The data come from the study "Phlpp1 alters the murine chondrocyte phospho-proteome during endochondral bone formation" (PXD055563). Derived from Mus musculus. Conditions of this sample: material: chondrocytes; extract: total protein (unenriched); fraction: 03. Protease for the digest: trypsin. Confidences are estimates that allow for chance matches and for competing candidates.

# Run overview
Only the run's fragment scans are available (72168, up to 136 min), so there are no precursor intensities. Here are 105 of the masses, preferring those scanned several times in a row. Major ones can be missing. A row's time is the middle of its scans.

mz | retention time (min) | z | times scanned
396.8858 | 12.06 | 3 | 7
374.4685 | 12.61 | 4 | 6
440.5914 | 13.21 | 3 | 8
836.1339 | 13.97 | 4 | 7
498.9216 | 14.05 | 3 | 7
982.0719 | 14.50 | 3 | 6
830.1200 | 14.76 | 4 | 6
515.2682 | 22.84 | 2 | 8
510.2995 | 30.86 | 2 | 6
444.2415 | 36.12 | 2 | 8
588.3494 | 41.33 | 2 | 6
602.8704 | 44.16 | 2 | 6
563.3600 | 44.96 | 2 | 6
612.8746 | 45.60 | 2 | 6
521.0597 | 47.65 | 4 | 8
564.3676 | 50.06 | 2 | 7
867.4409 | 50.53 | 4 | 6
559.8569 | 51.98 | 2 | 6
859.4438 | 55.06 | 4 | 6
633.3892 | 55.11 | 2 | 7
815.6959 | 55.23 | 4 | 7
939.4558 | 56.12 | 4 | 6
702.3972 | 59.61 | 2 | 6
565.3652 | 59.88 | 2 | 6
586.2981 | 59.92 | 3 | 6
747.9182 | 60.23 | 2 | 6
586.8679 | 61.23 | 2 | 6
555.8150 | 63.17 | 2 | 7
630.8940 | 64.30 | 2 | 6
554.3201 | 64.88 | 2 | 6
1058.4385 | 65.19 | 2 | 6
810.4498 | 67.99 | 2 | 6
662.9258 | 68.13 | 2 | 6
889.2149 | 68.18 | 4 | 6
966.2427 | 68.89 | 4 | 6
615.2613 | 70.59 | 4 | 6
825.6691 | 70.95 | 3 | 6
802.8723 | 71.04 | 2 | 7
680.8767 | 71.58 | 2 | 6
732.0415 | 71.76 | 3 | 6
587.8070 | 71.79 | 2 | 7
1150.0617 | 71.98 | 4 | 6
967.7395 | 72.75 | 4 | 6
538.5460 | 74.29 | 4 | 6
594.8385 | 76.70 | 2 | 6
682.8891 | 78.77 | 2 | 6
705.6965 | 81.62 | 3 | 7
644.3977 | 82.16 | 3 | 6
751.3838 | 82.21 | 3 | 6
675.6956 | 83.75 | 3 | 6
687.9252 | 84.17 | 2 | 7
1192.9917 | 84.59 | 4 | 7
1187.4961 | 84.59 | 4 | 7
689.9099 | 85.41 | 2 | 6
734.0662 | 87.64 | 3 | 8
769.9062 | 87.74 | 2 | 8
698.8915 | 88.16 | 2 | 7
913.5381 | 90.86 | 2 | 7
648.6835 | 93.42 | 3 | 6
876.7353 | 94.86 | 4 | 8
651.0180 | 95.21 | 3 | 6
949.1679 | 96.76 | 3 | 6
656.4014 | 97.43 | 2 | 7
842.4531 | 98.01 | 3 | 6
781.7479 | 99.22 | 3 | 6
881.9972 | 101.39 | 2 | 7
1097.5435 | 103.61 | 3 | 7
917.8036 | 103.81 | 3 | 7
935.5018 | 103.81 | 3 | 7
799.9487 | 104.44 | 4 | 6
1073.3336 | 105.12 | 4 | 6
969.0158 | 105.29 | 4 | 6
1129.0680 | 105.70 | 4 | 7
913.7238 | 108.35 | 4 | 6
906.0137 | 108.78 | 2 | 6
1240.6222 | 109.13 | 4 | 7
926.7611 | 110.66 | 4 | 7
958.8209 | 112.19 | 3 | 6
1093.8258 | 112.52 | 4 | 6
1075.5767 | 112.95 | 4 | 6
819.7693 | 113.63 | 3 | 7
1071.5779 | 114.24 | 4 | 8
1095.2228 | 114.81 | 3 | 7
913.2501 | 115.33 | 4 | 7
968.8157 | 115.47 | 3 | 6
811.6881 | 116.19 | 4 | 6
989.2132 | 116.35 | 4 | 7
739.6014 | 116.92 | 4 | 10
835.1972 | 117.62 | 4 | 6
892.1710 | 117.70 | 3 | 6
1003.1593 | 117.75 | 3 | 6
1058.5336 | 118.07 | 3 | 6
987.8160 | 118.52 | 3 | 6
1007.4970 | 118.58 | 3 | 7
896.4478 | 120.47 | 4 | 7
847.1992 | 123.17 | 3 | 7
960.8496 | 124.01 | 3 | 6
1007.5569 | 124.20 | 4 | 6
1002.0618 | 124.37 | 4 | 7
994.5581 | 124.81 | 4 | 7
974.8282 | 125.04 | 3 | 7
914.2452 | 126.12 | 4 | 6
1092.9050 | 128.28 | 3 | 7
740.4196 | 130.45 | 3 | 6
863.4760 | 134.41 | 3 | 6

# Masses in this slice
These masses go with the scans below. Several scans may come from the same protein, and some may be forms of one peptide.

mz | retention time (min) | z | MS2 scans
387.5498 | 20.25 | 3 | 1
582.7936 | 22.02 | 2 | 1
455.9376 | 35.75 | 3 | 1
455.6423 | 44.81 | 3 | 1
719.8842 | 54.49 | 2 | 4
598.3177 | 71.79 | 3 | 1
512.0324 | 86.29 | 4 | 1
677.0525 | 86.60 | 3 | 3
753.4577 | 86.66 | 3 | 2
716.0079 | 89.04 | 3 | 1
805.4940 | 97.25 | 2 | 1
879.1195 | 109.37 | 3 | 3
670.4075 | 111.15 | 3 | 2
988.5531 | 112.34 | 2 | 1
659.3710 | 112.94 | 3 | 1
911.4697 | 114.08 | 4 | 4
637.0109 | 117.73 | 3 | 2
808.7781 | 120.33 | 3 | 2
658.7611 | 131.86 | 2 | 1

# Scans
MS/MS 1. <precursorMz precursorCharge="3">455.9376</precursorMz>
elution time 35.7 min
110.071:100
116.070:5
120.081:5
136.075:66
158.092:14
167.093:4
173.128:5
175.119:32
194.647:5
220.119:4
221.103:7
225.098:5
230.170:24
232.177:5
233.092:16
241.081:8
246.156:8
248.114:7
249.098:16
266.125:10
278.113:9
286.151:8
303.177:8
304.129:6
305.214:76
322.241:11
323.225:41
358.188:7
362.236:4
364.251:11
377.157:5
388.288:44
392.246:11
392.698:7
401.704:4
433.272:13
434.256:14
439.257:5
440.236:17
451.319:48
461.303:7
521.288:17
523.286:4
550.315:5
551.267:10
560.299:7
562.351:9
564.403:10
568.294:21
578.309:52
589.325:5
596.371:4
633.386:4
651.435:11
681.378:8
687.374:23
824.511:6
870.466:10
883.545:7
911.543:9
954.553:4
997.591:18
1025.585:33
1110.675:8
Top candidate: [TMTpro]-ESGHSLK[TMTpro] [0.99]
Protein: Sorting and assembly machinery component 50 homolog (Samm50, Q8BGH2)
What each peak is:
110.071: imm(H)
305.214: tag ion
358.188: b4(2+)
392.698: b5-18(2+)
401.704: b5(2+)
434.256: b1
451.319: y1
521.288: b2
550.315: a3
560.299: b3-18
564.403: y2
578.309: b3
651.435: y3

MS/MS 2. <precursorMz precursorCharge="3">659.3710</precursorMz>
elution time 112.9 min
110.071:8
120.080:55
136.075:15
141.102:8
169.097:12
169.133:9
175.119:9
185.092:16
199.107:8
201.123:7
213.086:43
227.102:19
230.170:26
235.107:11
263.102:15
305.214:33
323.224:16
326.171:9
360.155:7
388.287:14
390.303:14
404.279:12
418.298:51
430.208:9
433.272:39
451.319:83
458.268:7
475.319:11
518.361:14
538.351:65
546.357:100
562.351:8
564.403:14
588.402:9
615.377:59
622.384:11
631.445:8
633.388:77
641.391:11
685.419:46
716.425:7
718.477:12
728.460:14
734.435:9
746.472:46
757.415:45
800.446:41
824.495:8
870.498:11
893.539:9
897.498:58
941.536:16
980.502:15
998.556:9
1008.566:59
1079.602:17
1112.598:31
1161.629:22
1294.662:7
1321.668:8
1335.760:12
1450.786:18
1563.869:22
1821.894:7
Top candidate: [TMTpro]-LQSLFDAPDFSK[TMTpro] [0.99]
Protein: Pigment epithelium-derived factor (SERPINF1, Q95121, Bos taurus), a common contaminant
What each peak is:
120.080: imm(F)
141.102: int(AP-28)
169.097: int(AP)
185.092: int(PD-28)
201.123: int(SL)
213.086: int(PD)
235.107: int(FS)
263.102: int(FD)
305.214: tag ion
360.155: int(PDF)
390.303: a1
418.298: b1
451.319: y1
518.361: a2
538.351: y2
546.357: b2
615.377: b3-18
633.388: b3
685.419: y3
718.477: a4
728.460: b4-18
746.472: b4
800.446: y4
893.539: b5
897.498: y5
1008.566: b6
1079.602: b7

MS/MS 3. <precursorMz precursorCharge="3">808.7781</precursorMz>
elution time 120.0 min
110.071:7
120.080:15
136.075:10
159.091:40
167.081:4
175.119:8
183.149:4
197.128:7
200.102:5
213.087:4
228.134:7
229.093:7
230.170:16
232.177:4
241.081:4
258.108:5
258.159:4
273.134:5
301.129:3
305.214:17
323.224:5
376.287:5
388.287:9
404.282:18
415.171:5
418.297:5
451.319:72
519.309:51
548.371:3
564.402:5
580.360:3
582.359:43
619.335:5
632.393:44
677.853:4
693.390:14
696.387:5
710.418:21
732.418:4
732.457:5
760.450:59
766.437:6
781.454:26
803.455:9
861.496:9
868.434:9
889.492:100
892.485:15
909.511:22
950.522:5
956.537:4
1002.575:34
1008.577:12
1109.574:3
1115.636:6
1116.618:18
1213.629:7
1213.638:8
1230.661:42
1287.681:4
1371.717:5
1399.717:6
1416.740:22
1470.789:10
Top candidate: [TMTpro]-VDLQEINNWVQAQMK[TMTpro] [0.99]
Protein: Pigment epithelium-derived factor (SERPINF1, Q95121, Bos taurus), a common contaminant
What each peak is:
159.091: imm(W)
200.102: int(QA)
228.134: int(IN)
229.093: int(NN)
258.108: int(QE)
273.134: int(NW-28)
301.129: int(NW)
305.214: tag ion
376.287: a1
404.282: b1
415.171: int(NNW)
451.319: y1
519.309: b2
582.359: y2
632.393: b3
693.390: y3-17
710.418: y3
732.457: a4
760.450: b4
781.454: y4
861.496: a5
889.492: b5
892.485: y5-17
909.511: y5
1002.575: b6
1008.577: y6
1116.618: b7
1213.638: b8-17
1230.661: b8
1399.717: b9-17
1416.740: b9

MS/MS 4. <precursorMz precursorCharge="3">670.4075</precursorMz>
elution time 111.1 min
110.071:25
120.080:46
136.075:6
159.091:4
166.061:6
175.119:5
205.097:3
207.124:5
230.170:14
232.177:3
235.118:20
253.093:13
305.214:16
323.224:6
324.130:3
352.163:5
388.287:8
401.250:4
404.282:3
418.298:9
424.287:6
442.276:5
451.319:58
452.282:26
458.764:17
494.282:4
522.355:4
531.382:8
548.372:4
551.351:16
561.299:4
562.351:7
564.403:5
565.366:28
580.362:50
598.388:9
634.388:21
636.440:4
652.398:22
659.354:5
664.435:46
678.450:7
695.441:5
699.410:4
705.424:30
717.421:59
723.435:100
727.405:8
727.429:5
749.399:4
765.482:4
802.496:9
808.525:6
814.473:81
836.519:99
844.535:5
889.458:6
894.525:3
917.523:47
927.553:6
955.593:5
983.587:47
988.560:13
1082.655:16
Top candidate: [TMTpro]-FVTAIFVLPHEK[TMTpro] [0.99]
Protein: Nischarin (Nisch, Q80TM9)
What each peak is:
110.071: imm(H)
120.080: imm(F)
207.124: int(PH-28)
235.118: int(PH)
305.214: tag ion
424.287: a1
451.319: y1
452.282: b1
551.351: b2
562.351: y2-18
580.362: y2
634.388: b3-18
652.398: b3
695.441: a4
699.410: y3-18
705.424: b4-18
717.421: y3
723.435: b4
808.525: a5
814.473: y4
836.519: b5
927.553: y5
955.593: a6
983.587: b6
1082.655: b7

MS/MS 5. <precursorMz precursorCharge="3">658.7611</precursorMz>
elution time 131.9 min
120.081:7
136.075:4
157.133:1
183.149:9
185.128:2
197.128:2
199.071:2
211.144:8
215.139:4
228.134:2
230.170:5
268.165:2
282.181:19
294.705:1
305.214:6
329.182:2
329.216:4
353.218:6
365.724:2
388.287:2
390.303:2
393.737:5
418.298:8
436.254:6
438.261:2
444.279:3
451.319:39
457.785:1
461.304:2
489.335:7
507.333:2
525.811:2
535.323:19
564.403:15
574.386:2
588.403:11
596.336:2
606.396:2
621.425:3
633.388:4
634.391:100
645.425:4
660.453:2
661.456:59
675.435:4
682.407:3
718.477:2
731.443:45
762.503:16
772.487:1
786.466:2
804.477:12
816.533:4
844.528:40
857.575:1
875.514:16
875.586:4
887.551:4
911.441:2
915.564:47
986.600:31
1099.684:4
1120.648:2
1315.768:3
Top candidate: unidentified

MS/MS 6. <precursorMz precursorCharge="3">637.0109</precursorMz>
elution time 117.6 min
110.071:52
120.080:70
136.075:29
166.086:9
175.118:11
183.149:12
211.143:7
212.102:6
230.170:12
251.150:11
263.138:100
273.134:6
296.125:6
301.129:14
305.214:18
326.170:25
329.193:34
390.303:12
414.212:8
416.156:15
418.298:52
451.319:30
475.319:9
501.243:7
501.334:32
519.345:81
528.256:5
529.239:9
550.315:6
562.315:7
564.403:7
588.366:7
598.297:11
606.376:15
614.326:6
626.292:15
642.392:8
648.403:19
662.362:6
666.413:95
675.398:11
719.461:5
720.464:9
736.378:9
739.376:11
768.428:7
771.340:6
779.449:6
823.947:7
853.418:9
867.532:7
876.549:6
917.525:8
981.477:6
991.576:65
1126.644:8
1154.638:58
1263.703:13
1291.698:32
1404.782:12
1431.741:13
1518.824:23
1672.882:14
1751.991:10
Top candidate: [TMTpro]-LTFPLDYHLNQPF [0.99]
Protein: Pigment epithelium-derived factor (SERPINF1, Q95121, Bos taurus), a common contaminant
What each peak is:
110.071: imm(H)
120.080: imm(F)
136.075: imm(Y)
166.086: y1
183.149: int(PL-28)
211.143: int(PL)
251.150: int(HL)
263.138: y2
273.134: int(YH-28)
301.129: int(YH)
305.214: tag ion
326.170: int(PLD)
390.303: a1
414.212: int(YHL)
416.156: int(DYH)
418.298: b1
501.334: b2-18
519.345: b2
528.256: int(YHLN)
529.239: int(LDYH)
626.292: int(PLDYH)
648.403: b3-18
666.413: b3
739.376: int(PLDYHL)
823.947: b11(2+)
876.549: b5
991.576: b6
1126.644: a7
1154.638: b7
1263.703: a8
1291.698: b8
1404.782: b9
1518.824: b10

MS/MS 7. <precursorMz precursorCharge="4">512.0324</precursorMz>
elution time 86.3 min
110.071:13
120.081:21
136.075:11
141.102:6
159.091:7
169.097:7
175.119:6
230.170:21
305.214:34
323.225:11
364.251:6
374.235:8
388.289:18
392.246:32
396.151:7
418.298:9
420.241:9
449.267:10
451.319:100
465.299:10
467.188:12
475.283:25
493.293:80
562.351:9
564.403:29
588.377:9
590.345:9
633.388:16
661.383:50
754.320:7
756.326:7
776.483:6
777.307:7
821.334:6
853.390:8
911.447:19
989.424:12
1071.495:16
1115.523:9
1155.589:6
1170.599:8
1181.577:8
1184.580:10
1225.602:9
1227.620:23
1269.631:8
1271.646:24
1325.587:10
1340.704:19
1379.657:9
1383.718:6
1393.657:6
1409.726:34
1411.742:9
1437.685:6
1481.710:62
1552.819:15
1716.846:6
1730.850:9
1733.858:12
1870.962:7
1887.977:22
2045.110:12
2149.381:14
Top candidate: [TMTpro]-STPAITLENPDIK[TMTpro] and a calcium ion in place of two protons (+37.947 Da), position not fixed by the fragments [0.90]
Protein: NADH-cytochrome b5 reductase 3 (Cyb5r3, Q9DCN2)
What each peak is:
141.102: int(PA-28)
169.097: int(PA)
305.214: tag ion
364.251: a1
392.246: b1
451.319: y1
465.299: a2
475.283: b2-18
493.293: b2
562.351: a3
564.403: y2
590.345: b3
633.388: a4
661.383: b4
776.483: y4
1155.589: b8
1170.599: y7
1269.631: b9
1271.646: y8
1481.710: b11
1552.819: y11
2045.110: p

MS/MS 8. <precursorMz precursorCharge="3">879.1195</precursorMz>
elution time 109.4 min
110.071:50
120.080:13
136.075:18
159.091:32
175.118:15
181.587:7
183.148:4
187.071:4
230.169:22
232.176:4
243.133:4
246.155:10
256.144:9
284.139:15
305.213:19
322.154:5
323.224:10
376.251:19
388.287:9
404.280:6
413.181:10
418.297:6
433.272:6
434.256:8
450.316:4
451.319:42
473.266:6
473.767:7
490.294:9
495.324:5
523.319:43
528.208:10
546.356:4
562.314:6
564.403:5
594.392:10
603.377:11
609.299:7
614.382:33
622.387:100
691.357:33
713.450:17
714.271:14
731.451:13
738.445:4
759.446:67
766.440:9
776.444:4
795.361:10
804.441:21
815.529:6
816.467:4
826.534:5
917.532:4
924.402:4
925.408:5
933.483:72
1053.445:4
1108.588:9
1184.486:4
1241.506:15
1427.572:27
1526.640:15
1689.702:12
Top candidate: [TMTpro]-EGAEIEPWEDADYLVYK[TMTpro] [0.99]
Protein: USP6 N-terminal-like protein (Usp6nl, Q80XC3)
What each peak is:
136.075: imm(Y)
159.091: imm(W)
305.213: tag ion
413.181: int(EPW)
434.256: b1
451.319: y1
473.266: b2-18
528.208: int(PWED)
562.314: b3
614.382: y2
691.357: b4
713.450: y3
714.271: int(PWEDAD)
776.444: a5
804.441: b5
826.534: y4
933.483: b6
Probable co-eluting peptide: [TMTpro]-AFVHWYVGEGMEEGEFSEAR, 3+, precursor 878.75. Ions: y1 175.118, y2 246.155, b2 523.319, y5 609.299, b3 622.387, b4 759.446, y7 795.361, y8 924.402, y9 1053.445, b6 1108.588, y10 1184.486, y11 1241.506, y13 1427.572, y14 1526.640, y15 1689.702

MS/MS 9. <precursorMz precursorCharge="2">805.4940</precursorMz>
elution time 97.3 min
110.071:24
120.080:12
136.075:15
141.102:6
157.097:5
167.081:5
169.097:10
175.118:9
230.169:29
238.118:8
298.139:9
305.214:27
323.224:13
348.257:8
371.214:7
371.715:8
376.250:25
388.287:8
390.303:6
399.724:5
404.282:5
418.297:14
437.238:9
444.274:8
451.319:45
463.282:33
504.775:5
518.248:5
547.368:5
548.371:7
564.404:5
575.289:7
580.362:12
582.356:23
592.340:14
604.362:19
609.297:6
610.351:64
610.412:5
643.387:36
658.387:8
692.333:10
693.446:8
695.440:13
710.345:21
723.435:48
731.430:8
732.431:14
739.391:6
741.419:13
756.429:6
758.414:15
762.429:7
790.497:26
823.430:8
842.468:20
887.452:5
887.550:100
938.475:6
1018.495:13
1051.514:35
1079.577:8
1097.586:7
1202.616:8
Top candidate: [TMTpro]-ASFIPPLEK[TMTpro] [0.99]
Protein: Pigment epithelium-derived factor (SERPINF1, Q95121, Bos taurus), a common contaminant
What each peak is:
120.080: imm(F)
305.214: tag ion
348.257: a1
376.250: b1
437.238: int(PPLE)
444.274: y5(2+)
451.319: y1
463.282: b2
580.362: y2
582.356: a3
592.340: b3-18
610.351: b3
693.446: y3
695.440: a4
723.435: b4
790.497: y4
887.550: y5

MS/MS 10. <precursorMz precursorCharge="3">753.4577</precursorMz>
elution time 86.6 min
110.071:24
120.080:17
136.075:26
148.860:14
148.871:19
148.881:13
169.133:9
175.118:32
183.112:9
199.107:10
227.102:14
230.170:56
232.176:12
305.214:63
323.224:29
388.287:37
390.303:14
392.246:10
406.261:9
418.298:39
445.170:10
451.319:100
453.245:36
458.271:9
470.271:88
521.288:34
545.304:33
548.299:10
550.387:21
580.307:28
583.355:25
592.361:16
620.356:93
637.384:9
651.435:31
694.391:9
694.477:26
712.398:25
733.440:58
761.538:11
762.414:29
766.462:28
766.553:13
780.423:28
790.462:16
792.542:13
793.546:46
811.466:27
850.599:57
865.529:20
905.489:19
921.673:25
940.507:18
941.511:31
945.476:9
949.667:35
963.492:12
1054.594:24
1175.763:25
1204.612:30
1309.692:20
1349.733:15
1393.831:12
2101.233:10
Top candidate: [TMTpro]-LK[TMTpro]VPEW[Dioxidation]VDTVK[TMTpro] [0.90]
Protein: Small ribosomal subunit protein eS19 (Rps19, Q9CZX8)
What each peak is:
305.214: tag ion
390.303: a1
418.298: b1
445.170: int(PEW[Dioxidation])
451.319: y1
550.387: y2
651.435: y3
766.462: y4
850.599: b2
865.529: y5
921.673: a3
949.667: b3
1175.763: b5
1309.692: y8
1393.831: b6

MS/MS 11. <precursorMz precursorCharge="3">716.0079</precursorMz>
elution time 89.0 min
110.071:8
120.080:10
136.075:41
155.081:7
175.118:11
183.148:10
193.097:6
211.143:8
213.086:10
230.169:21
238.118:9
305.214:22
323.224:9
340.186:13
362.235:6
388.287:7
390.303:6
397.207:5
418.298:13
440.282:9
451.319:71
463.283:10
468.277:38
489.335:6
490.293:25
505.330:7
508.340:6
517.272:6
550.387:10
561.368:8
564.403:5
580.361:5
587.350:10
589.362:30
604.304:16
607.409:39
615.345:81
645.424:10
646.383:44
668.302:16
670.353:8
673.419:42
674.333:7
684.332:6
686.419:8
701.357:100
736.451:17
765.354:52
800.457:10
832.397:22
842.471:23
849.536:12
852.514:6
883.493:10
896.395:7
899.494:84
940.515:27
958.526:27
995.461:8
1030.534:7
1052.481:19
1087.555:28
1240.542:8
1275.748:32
Top candidate: [TMTpro]-YFVQGMGYMPSASM[Oxidation]TR [0.99]
Protein: Protein NDRG1 (Ndrg1, Q62433)
What each peak is:
120.080: imm(F)
136.075: imm(Y)
175.118: y1
305.214: tag ion
440.282: a1
468.277: b1
517.272: y5-64
587.350: a2
604.304: y6-64
615.345: b2
668.302: y6
686.419: a3
701.357: y7-64
765.354: y7
832.397: y8-64
842.471: b4
896.395: y8
899.494: b5
995.461: y9-64
1030.534: b6
1052.481: y10-64
1087.555: b7
1240.542: y12-64
Probable co-eluting peptide: [TMTpro]-GQVGPGTGPLELEGVK[TMTpro], 3+, precursor 716.08. Ions: y1 451.319, b2 490.293, y2 550.387, b3 589.362, y3 607.409, b4 646.383, y4 736.451, b6 800.457, y5 849.536, b8 958.526

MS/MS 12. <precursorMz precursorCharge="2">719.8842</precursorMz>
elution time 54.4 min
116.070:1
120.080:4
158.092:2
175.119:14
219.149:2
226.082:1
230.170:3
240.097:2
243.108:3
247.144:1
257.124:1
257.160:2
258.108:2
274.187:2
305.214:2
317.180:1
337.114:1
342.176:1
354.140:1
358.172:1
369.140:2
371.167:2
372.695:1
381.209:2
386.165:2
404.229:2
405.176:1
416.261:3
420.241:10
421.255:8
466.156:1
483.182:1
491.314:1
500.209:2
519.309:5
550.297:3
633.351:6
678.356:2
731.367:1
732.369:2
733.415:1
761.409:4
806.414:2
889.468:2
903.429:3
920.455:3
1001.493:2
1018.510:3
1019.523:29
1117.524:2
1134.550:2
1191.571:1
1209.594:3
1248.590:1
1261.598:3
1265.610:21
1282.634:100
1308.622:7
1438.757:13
Top candidate: [TMTpro]-DVNQQEFVR [0.99]
Protein: Small ribosomal subunit protein eS19 (Rps19, Q9CZX8)
What each peak is:
120.080: imm(F)
158.092: y1-17
175.119: y1
257.160: y2-17
274.187: y2
305.214: tag ion
342.176: int(VNQ)
371.167: int(NQQ)
386.165: int(QQE)
404.229: y3-17
405.176: int(QEF)
420.241: b1
421.255: y3
491.314: a2
500.209: int(NQQE)
519.309: b2
550.297: y4
633.351: b3
678.356: y5
733.415: a4
761.409: b4
806.414: y6
889.468: b5
903.429: y7-17
920.455: y7
1001.493: b6-17
1018.510: b6
1019.523: y8
1438.757: p

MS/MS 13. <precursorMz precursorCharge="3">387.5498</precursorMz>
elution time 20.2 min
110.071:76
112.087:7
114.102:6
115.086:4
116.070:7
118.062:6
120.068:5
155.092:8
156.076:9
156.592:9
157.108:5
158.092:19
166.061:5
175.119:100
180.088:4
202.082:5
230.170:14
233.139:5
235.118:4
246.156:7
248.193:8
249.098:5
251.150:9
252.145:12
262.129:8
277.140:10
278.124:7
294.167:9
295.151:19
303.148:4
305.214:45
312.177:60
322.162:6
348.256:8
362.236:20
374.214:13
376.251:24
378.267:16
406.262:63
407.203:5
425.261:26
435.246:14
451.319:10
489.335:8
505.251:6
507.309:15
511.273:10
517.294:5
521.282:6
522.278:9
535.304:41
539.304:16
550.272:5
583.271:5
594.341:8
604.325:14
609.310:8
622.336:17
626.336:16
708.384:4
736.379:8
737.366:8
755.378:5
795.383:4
Top candidate: [TMTpro]-TESNIHR [0.99]
Protein: Pigment epithelium-derived factor (SERPINF1, Q95121, Bos taurus), a common contaminant
What each peak is:
110.071: imm(H)
112.087: imm(R-17)
156.592: y2(2+)
157.108: y1-18
158.092: y1-17
175.119: y1
202.082: int(SN)
251.150: int(IH)
294.167: y2-18
295.151: y2-17
305.214: tag ion
312.177: y2
378.267: a1
406.262: b1
425.261: y3
507.309: a2
517.294: b2-18
522.278: y4-17
535.304: b2
539.304: y4
594.341: a3
604.325: b3-18
609.310: y5-17
622.336: b3
626.336: y5
708.384: a4
736.379: b4
737.366: y6-18
755.378: y6

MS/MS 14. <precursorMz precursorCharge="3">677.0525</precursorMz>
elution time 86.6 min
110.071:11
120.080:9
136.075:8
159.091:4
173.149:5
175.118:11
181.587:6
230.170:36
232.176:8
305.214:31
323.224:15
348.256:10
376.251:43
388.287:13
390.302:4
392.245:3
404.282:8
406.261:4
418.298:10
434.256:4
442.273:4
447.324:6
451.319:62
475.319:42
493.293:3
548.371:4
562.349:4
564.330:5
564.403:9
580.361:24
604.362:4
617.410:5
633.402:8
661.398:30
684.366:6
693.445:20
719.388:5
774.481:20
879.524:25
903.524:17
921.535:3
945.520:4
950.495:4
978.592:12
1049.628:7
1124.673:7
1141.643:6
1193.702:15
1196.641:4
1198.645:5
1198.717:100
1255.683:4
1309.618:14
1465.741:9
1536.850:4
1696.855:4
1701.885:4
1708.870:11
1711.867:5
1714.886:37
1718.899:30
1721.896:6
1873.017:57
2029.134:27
Top candidate: no reliable match

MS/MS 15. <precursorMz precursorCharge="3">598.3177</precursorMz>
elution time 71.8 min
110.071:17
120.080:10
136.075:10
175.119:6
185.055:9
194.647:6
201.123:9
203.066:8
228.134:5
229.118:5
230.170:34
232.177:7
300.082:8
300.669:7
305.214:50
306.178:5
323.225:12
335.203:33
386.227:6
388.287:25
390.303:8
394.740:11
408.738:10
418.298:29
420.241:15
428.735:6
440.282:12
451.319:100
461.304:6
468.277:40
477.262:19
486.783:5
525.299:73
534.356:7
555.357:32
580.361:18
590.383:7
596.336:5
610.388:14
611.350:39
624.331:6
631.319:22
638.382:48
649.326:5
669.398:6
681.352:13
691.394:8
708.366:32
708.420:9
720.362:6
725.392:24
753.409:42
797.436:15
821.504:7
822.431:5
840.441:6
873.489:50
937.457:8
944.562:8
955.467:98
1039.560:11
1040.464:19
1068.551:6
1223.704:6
Top candidate: [TMTpro]-YGLDSDLNC[Carbamidomethyl]K[TMTpro] [0.99]
Protein: Pigment epithelium-derived factor (SERPINF1, Q95121, Bos taurus), a common contaminant
What each peak is:
136.075: imm(Y)
185.055: int(DS-18)
201.123: int(LD-28)
203.066: int(DS)
228.134: int(LN)
229.118: int(LD)
305.214: tag ion
306.178: y2(2+)
440.282: a1
451.319: y1
468.277: b1
525.299: b2
610.388: a3
611.350: y2
638.382: b3
708.366: y3-17
725.392: y3
753.409: b4
822.431: b5-18
840.441: b5
937.457: b6-18
955.467: b6
1068.551: b7

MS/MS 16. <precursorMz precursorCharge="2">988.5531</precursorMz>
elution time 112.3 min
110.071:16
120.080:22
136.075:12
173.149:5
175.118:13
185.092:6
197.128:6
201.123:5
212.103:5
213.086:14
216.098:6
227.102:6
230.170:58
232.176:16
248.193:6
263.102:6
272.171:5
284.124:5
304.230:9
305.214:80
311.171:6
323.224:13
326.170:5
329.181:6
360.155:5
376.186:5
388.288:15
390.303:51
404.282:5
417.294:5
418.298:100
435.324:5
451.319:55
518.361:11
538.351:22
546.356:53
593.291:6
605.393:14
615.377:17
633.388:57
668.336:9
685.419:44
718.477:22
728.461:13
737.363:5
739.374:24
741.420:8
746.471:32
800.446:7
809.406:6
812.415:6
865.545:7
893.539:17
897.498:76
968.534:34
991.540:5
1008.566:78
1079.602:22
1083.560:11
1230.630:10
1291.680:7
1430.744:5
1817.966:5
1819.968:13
The same neutral mass as scan 2, in a different charge state. The peaks in common include scan 2's b5, b6, b7, y1, y2, y3, y4 and y5.
Top candidate: [TMTpro]-LQSLFDAPDFSK[TMTpro] [0.99]
Protein: Pigment epithelium-derived factor (SERPINF1, Q95121, Bos taurus), a common contaminant
What each peak is:
120.080: imm(F)
185.092: int(PD-28)
201.123: int(SL)
213.086: int(PD)
216.098: int(QS)
263.102: int(FD)
284.124: int(DAP)
305.214: tag ion
311.171: int(QSL-18)
329.181: int(QSL)
360.155: int(PDF)
376.186: int(LFD)
390.303: a1
418.298: b1
451.319: y1
518.361: a2
538.351: y2
546.356: b2
605.393: a3
615.377: b3-18
633.388: b3
685.419: y3
718.477: a4
728.461: b4-18
746.471: b4
800.446: y4
865.545: a5
893.539: b5
897.498: y5
968.534: y6
991.540: b6-17
1008.566: b6
1079.602: b7
1083.560: y7
1230.630: y8
1291.680: b9
1430.744: y10

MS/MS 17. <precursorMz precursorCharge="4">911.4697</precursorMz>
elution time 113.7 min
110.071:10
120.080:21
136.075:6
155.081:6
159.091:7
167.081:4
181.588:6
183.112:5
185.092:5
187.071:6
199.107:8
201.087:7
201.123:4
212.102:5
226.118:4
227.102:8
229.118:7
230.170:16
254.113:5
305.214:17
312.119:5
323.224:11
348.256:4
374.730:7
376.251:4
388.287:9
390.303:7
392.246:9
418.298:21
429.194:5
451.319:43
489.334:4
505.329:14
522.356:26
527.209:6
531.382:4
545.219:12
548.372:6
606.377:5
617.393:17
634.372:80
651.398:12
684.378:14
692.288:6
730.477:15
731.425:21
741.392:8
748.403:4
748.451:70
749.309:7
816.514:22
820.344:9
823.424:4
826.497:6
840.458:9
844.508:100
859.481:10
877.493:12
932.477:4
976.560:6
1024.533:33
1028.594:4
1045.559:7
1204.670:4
Top candidate: [TMTpro]-SLEPLPSSGTDFGALGEEAEFVEVEPEAK[TMTpro] [0.90]
Protein: Sorting and assembly machinery component 50 homolog (Samm50, Q8BGH2)
What each peak is:
120.080: imm(F)
167.081: int(PS-18)
185.092: int(PS)
187.071: int(GE)
199.107: int(EP-28)
201.087: int(EA)
201.123: int(VE-28)
227.102: int(EP)
229.118: int(VE)
305.214: tag ion
374.730: y4(2+)
392.246: b1
429.194: int(LGEE)
451.319: y1
505.329: b2
522.356: y2
545.219: int(PSSGTD)
606.377: a3
634.372: b3
651.398: y3
731.425: b4
748.451: y4
816.514: a5
826.497: b5-18
844.508: b5
859.481: y5-18
877.493: y5
976.560: y6
1028.594: b7
1204.670: y8

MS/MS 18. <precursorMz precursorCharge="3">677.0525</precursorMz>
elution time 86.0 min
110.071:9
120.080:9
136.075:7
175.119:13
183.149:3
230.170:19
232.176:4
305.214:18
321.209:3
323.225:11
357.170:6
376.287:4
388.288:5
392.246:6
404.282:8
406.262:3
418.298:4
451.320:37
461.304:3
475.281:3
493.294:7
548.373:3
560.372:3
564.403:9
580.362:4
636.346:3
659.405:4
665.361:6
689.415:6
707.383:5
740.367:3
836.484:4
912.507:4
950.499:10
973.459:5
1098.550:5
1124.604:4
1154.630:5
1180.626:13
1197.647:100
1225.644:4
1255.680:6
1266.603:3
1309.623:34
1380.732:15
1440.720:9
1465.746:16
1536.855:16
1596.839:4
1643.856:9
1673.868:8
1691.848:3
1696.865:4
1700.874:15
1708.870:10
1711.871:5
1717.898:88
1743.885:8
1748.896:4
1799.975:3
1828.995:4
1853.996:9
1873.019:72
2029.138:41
Top candidate: [TMTpro]-STPAITLENPDIK[TMTpro] with a sodium ion in place of a proton (+21.982 Da); the site is not settled [0.40]
Protein: NADH-cytochrome b5 reductase 3 (Cyb5r3, Q9DCN2), if the peptide is right
What each peak is:
305.214: tag ion
392.246: b1
451.320: y1
475.281: b2-18
493.294: b2
564.403: y2
1154.630: y7
1255.680: y8
1465.746: b11
1536.855: y11
2029.138: p

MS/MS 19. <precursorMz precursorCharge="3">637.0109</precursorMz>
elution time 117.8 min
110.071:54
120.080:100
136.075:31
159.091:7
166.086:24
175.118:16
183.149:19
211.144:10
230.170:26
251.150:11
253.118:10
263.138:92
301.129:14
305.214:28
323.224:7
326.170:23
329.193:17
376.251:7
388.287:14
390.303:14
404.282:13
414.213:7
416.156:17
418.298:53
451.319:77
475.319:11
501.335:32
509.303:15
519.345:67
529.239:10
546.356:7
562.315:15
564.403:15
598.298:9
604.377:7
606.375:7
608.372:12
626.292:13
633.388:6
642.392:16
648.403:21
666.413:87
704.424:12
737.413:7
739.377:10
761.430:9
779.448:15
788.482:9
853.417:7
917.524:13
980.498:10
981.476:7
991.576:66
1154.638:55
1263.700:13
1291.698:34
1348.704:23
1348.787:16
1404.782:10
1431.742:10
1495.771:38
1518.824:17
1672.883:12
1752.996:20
The same precursor as scan 6 and at about the same time. Recurring here: that scan's b3, b6, b7, b8, b9, b10, y1 and y2.
Top candidate: [TMTpro]-LTFPLDYHLNQPF [0.99]
Protein: Pigment epithelium-derived factor (SERPINF1, Q95121, Bos taurus), a common contaminant
What each peak is:
110.071: imm(H)
120.080: imm(F)
136.075: imm(Y)
166.086: y1
183.149: int(PL-28)
211.144: int(PL)
251.150: int(HL)
263.138: y2
301.129: int(YH)
305.214: tag ion
326.170: int(PLD)
390.303: a1
414.213: int(YHL)
416.156: int(DYH)
418.298: b1
501.335: b2-18
519.345: b2
529.239: int(LDYH)
626.292: int(PLDYH)
648.403: b3-18
666.413: b3
739.377: int(PLDYHL)
991.576: b6
1154.638: b7
1263.700: a8
1291.698: b8
1404.782: b9
1518.824: b10

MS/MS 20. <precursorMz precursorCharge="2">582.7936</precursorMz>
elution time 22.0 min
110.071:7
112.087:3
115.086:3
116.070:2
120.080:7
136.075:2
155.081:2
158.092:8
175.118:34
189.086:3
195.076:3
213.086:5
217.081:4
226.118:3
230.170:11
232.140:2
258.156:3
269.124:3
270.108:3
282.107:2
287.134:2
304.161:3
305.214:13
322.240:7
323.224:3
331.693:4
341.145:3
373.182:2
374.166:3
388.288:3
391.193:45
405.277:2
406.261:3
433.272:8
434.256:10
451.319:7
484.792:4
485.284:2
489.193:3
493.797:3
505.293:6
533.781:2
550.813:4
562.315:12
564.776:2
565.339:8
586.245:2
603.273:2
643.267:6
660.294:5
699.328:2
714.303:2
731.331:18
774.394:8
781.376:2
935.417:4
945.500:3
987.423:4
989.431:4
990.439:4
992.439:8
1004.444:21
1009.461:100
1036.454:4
Top candidate: [TMTpro]-EAGPDSER [0.99]
Protein: Fanconi anemia, complementation group B (Fancb, Q3TEX6)
What each peak is:
112.087: imm(R-17)
158.092: y1-17
175.118: y1
226.118: int(AGP)
270.108: int(GPD)
287.134: y2-17
304.161: y2
305.214: tag ion
341.145: int(AGPD)
373.182: y3-18
374.166: y3-17
391.193: y3
406.261: a1
434.256: b1
489.193: y4-17
505.293: b2
562.315: b3
586.245: y5-17
603.273: y5
643.267: y6-17
660.294: y6
714.303: y7-17
731.331: y7
774.394: b5

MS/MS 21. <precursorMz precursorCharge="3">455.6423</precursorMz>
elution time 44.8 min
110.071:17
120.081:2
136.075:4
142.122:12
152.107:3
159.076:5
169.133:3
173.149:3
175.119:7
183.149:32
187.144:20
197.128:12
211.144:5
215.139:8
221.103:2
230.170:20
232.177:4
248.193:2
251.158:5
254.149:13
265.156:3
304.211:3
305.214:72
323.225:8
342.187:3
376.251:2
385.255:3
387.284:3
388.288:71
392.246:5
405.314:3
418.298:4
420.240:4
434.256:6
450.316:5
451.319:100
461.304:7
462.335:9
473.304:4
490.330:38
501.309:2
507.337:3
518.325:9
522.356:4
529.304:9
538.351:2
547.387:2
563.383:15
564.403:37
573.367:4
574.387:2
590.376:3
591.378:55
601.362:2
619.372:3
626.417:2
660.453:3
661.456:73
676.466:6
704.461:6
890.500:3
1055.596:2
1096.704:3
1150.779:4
Top candidate: ITGK[TMTpro]PIK[TMTpro] [0.99]
Protein: Pigment epithelium-derived factor (SERPINF1, Q95121, Bos taurus), a common contaminant
What each peak is:
187.144: a2
197.128: b2-18
215.139: b2
254.149: b3-18
305.214: tag ion
451.319: y1
547.387: y4(2+)
564.403: y2
573.367: int(TGK[TMTpro]-18)
591.378: int(TGK[TMTpro])
626.417: y6(2+)
661.456: y3
676.466: a4
704.461: b4
1150.779: y5

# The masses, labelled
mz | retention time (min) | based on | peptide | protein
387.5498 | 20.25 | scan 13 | [TMTpro]-TESNIHR | SERPINF1 of Bos taurus, a contaminant
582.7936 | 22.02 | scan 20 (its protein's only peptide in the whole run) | [TMTpro]-EAGPDSER | Fancb (rests on one peptide)
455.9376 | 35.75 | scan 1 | [TMTpro]-ESGHSLK[TMTpro] | Samm50
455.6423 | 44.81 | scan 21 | ITGK[TMTpro]PIK[TMTpro] | SERPINF1 of Bos taurus, a contaminant
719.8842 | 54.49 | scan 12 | [TMTpro]-DVNQQEFVR | Rps19
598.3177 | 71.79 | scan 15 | [TMTpro]-YGLDSDLNC[Carbamidomethyl]K[TMTpro] | SERPINF1 of Bos taurus, a contaminant
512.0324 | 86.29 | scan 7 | [TMTpro]-STPAITLENPDIK[TMTpro] plus a calcium ion in place of two protons (+37.947 Da), site not determined | Cyb5r3
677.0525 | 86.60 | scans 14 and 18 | [TMTpro]-STPAITLENPDIK[TMTpro] with a sodium ion in place of a proton (+21.982 Da) (unlocalised) (only a guess) | Cyb5r3, if the peptide is right
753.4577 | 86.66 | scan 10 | [TMTpro]-LK[TMTpro]VPEW[Dioxidation]VDTVK[TMTpro] | Rps19
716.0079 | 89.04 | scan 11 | [TMTpro]-YFVQGMGYMPSASM[Oxidation]TR | Ndrg1
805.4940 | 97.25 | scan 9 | [TMTpro]-ASFIPPLEK[TMTpro] | SERPINF1 of Bos taurus, a contaminant
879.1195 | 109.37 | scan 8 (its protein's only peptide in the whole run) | [TMTpro]-EGAEIEPWEDADYLVYK[TMTpro] | Usp6nl (rests on one peptide)
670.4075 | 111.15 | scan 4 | [TMTpro]-FVTAIFVLPHEK[TMTpro] | Nisch
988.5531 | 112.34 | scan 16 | [TMTpro]-LQSLFDAPDFSK[TMTpro] | SERPINF1 of Bos taurus, a contaminant
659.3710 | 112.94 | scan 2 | [TMTpro]-LQSLFDAPDFSK[TMTpro] | SERPINF1 of Bos taurus, a contaminant
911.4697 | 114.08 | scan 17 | [TMTpro]-SLEPLPSSGTDFGALGEEAEFVEVEPEAK[TMTpro] | Samm50
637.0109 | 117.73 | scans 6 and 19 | [TMTpro]-LTFPLDYHLNQPF | SERPINF1 of Bos taurus, a contaminant
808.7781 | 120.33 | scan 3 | [TMTpro]-VDLQEINNWVQAQMK[TMTpro] | SERPINF1 of Bos taurus, a contaminant
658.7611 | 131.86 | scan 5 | not assigned | -

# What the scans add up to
- Scans 1 and 17: 2 peptides of Sorting and assembly machinery component 50 homolog (Samm50, Q8BGH2). These scans cover residues 8-36 and 249-255 of its 469 residues.
- Scans 2, 3, 6, 9, 13, 15, 16, 19 and 21: 7 peptides of Pigment epithelium-derived factor (SERPINF1, Q95121, Bos taurus), a common contaminant. These scans cover residues 98-104, 150-158, 173-187, 251-260, 332-350 and 380-392 of its 416 residues.
- Scans 10 and 12: 2 peptides of Small ribosomal subunit protein eS19 (Rps19, Q9CZX8). These scans cover residues 8-16 and 28-38 of its 145 residues.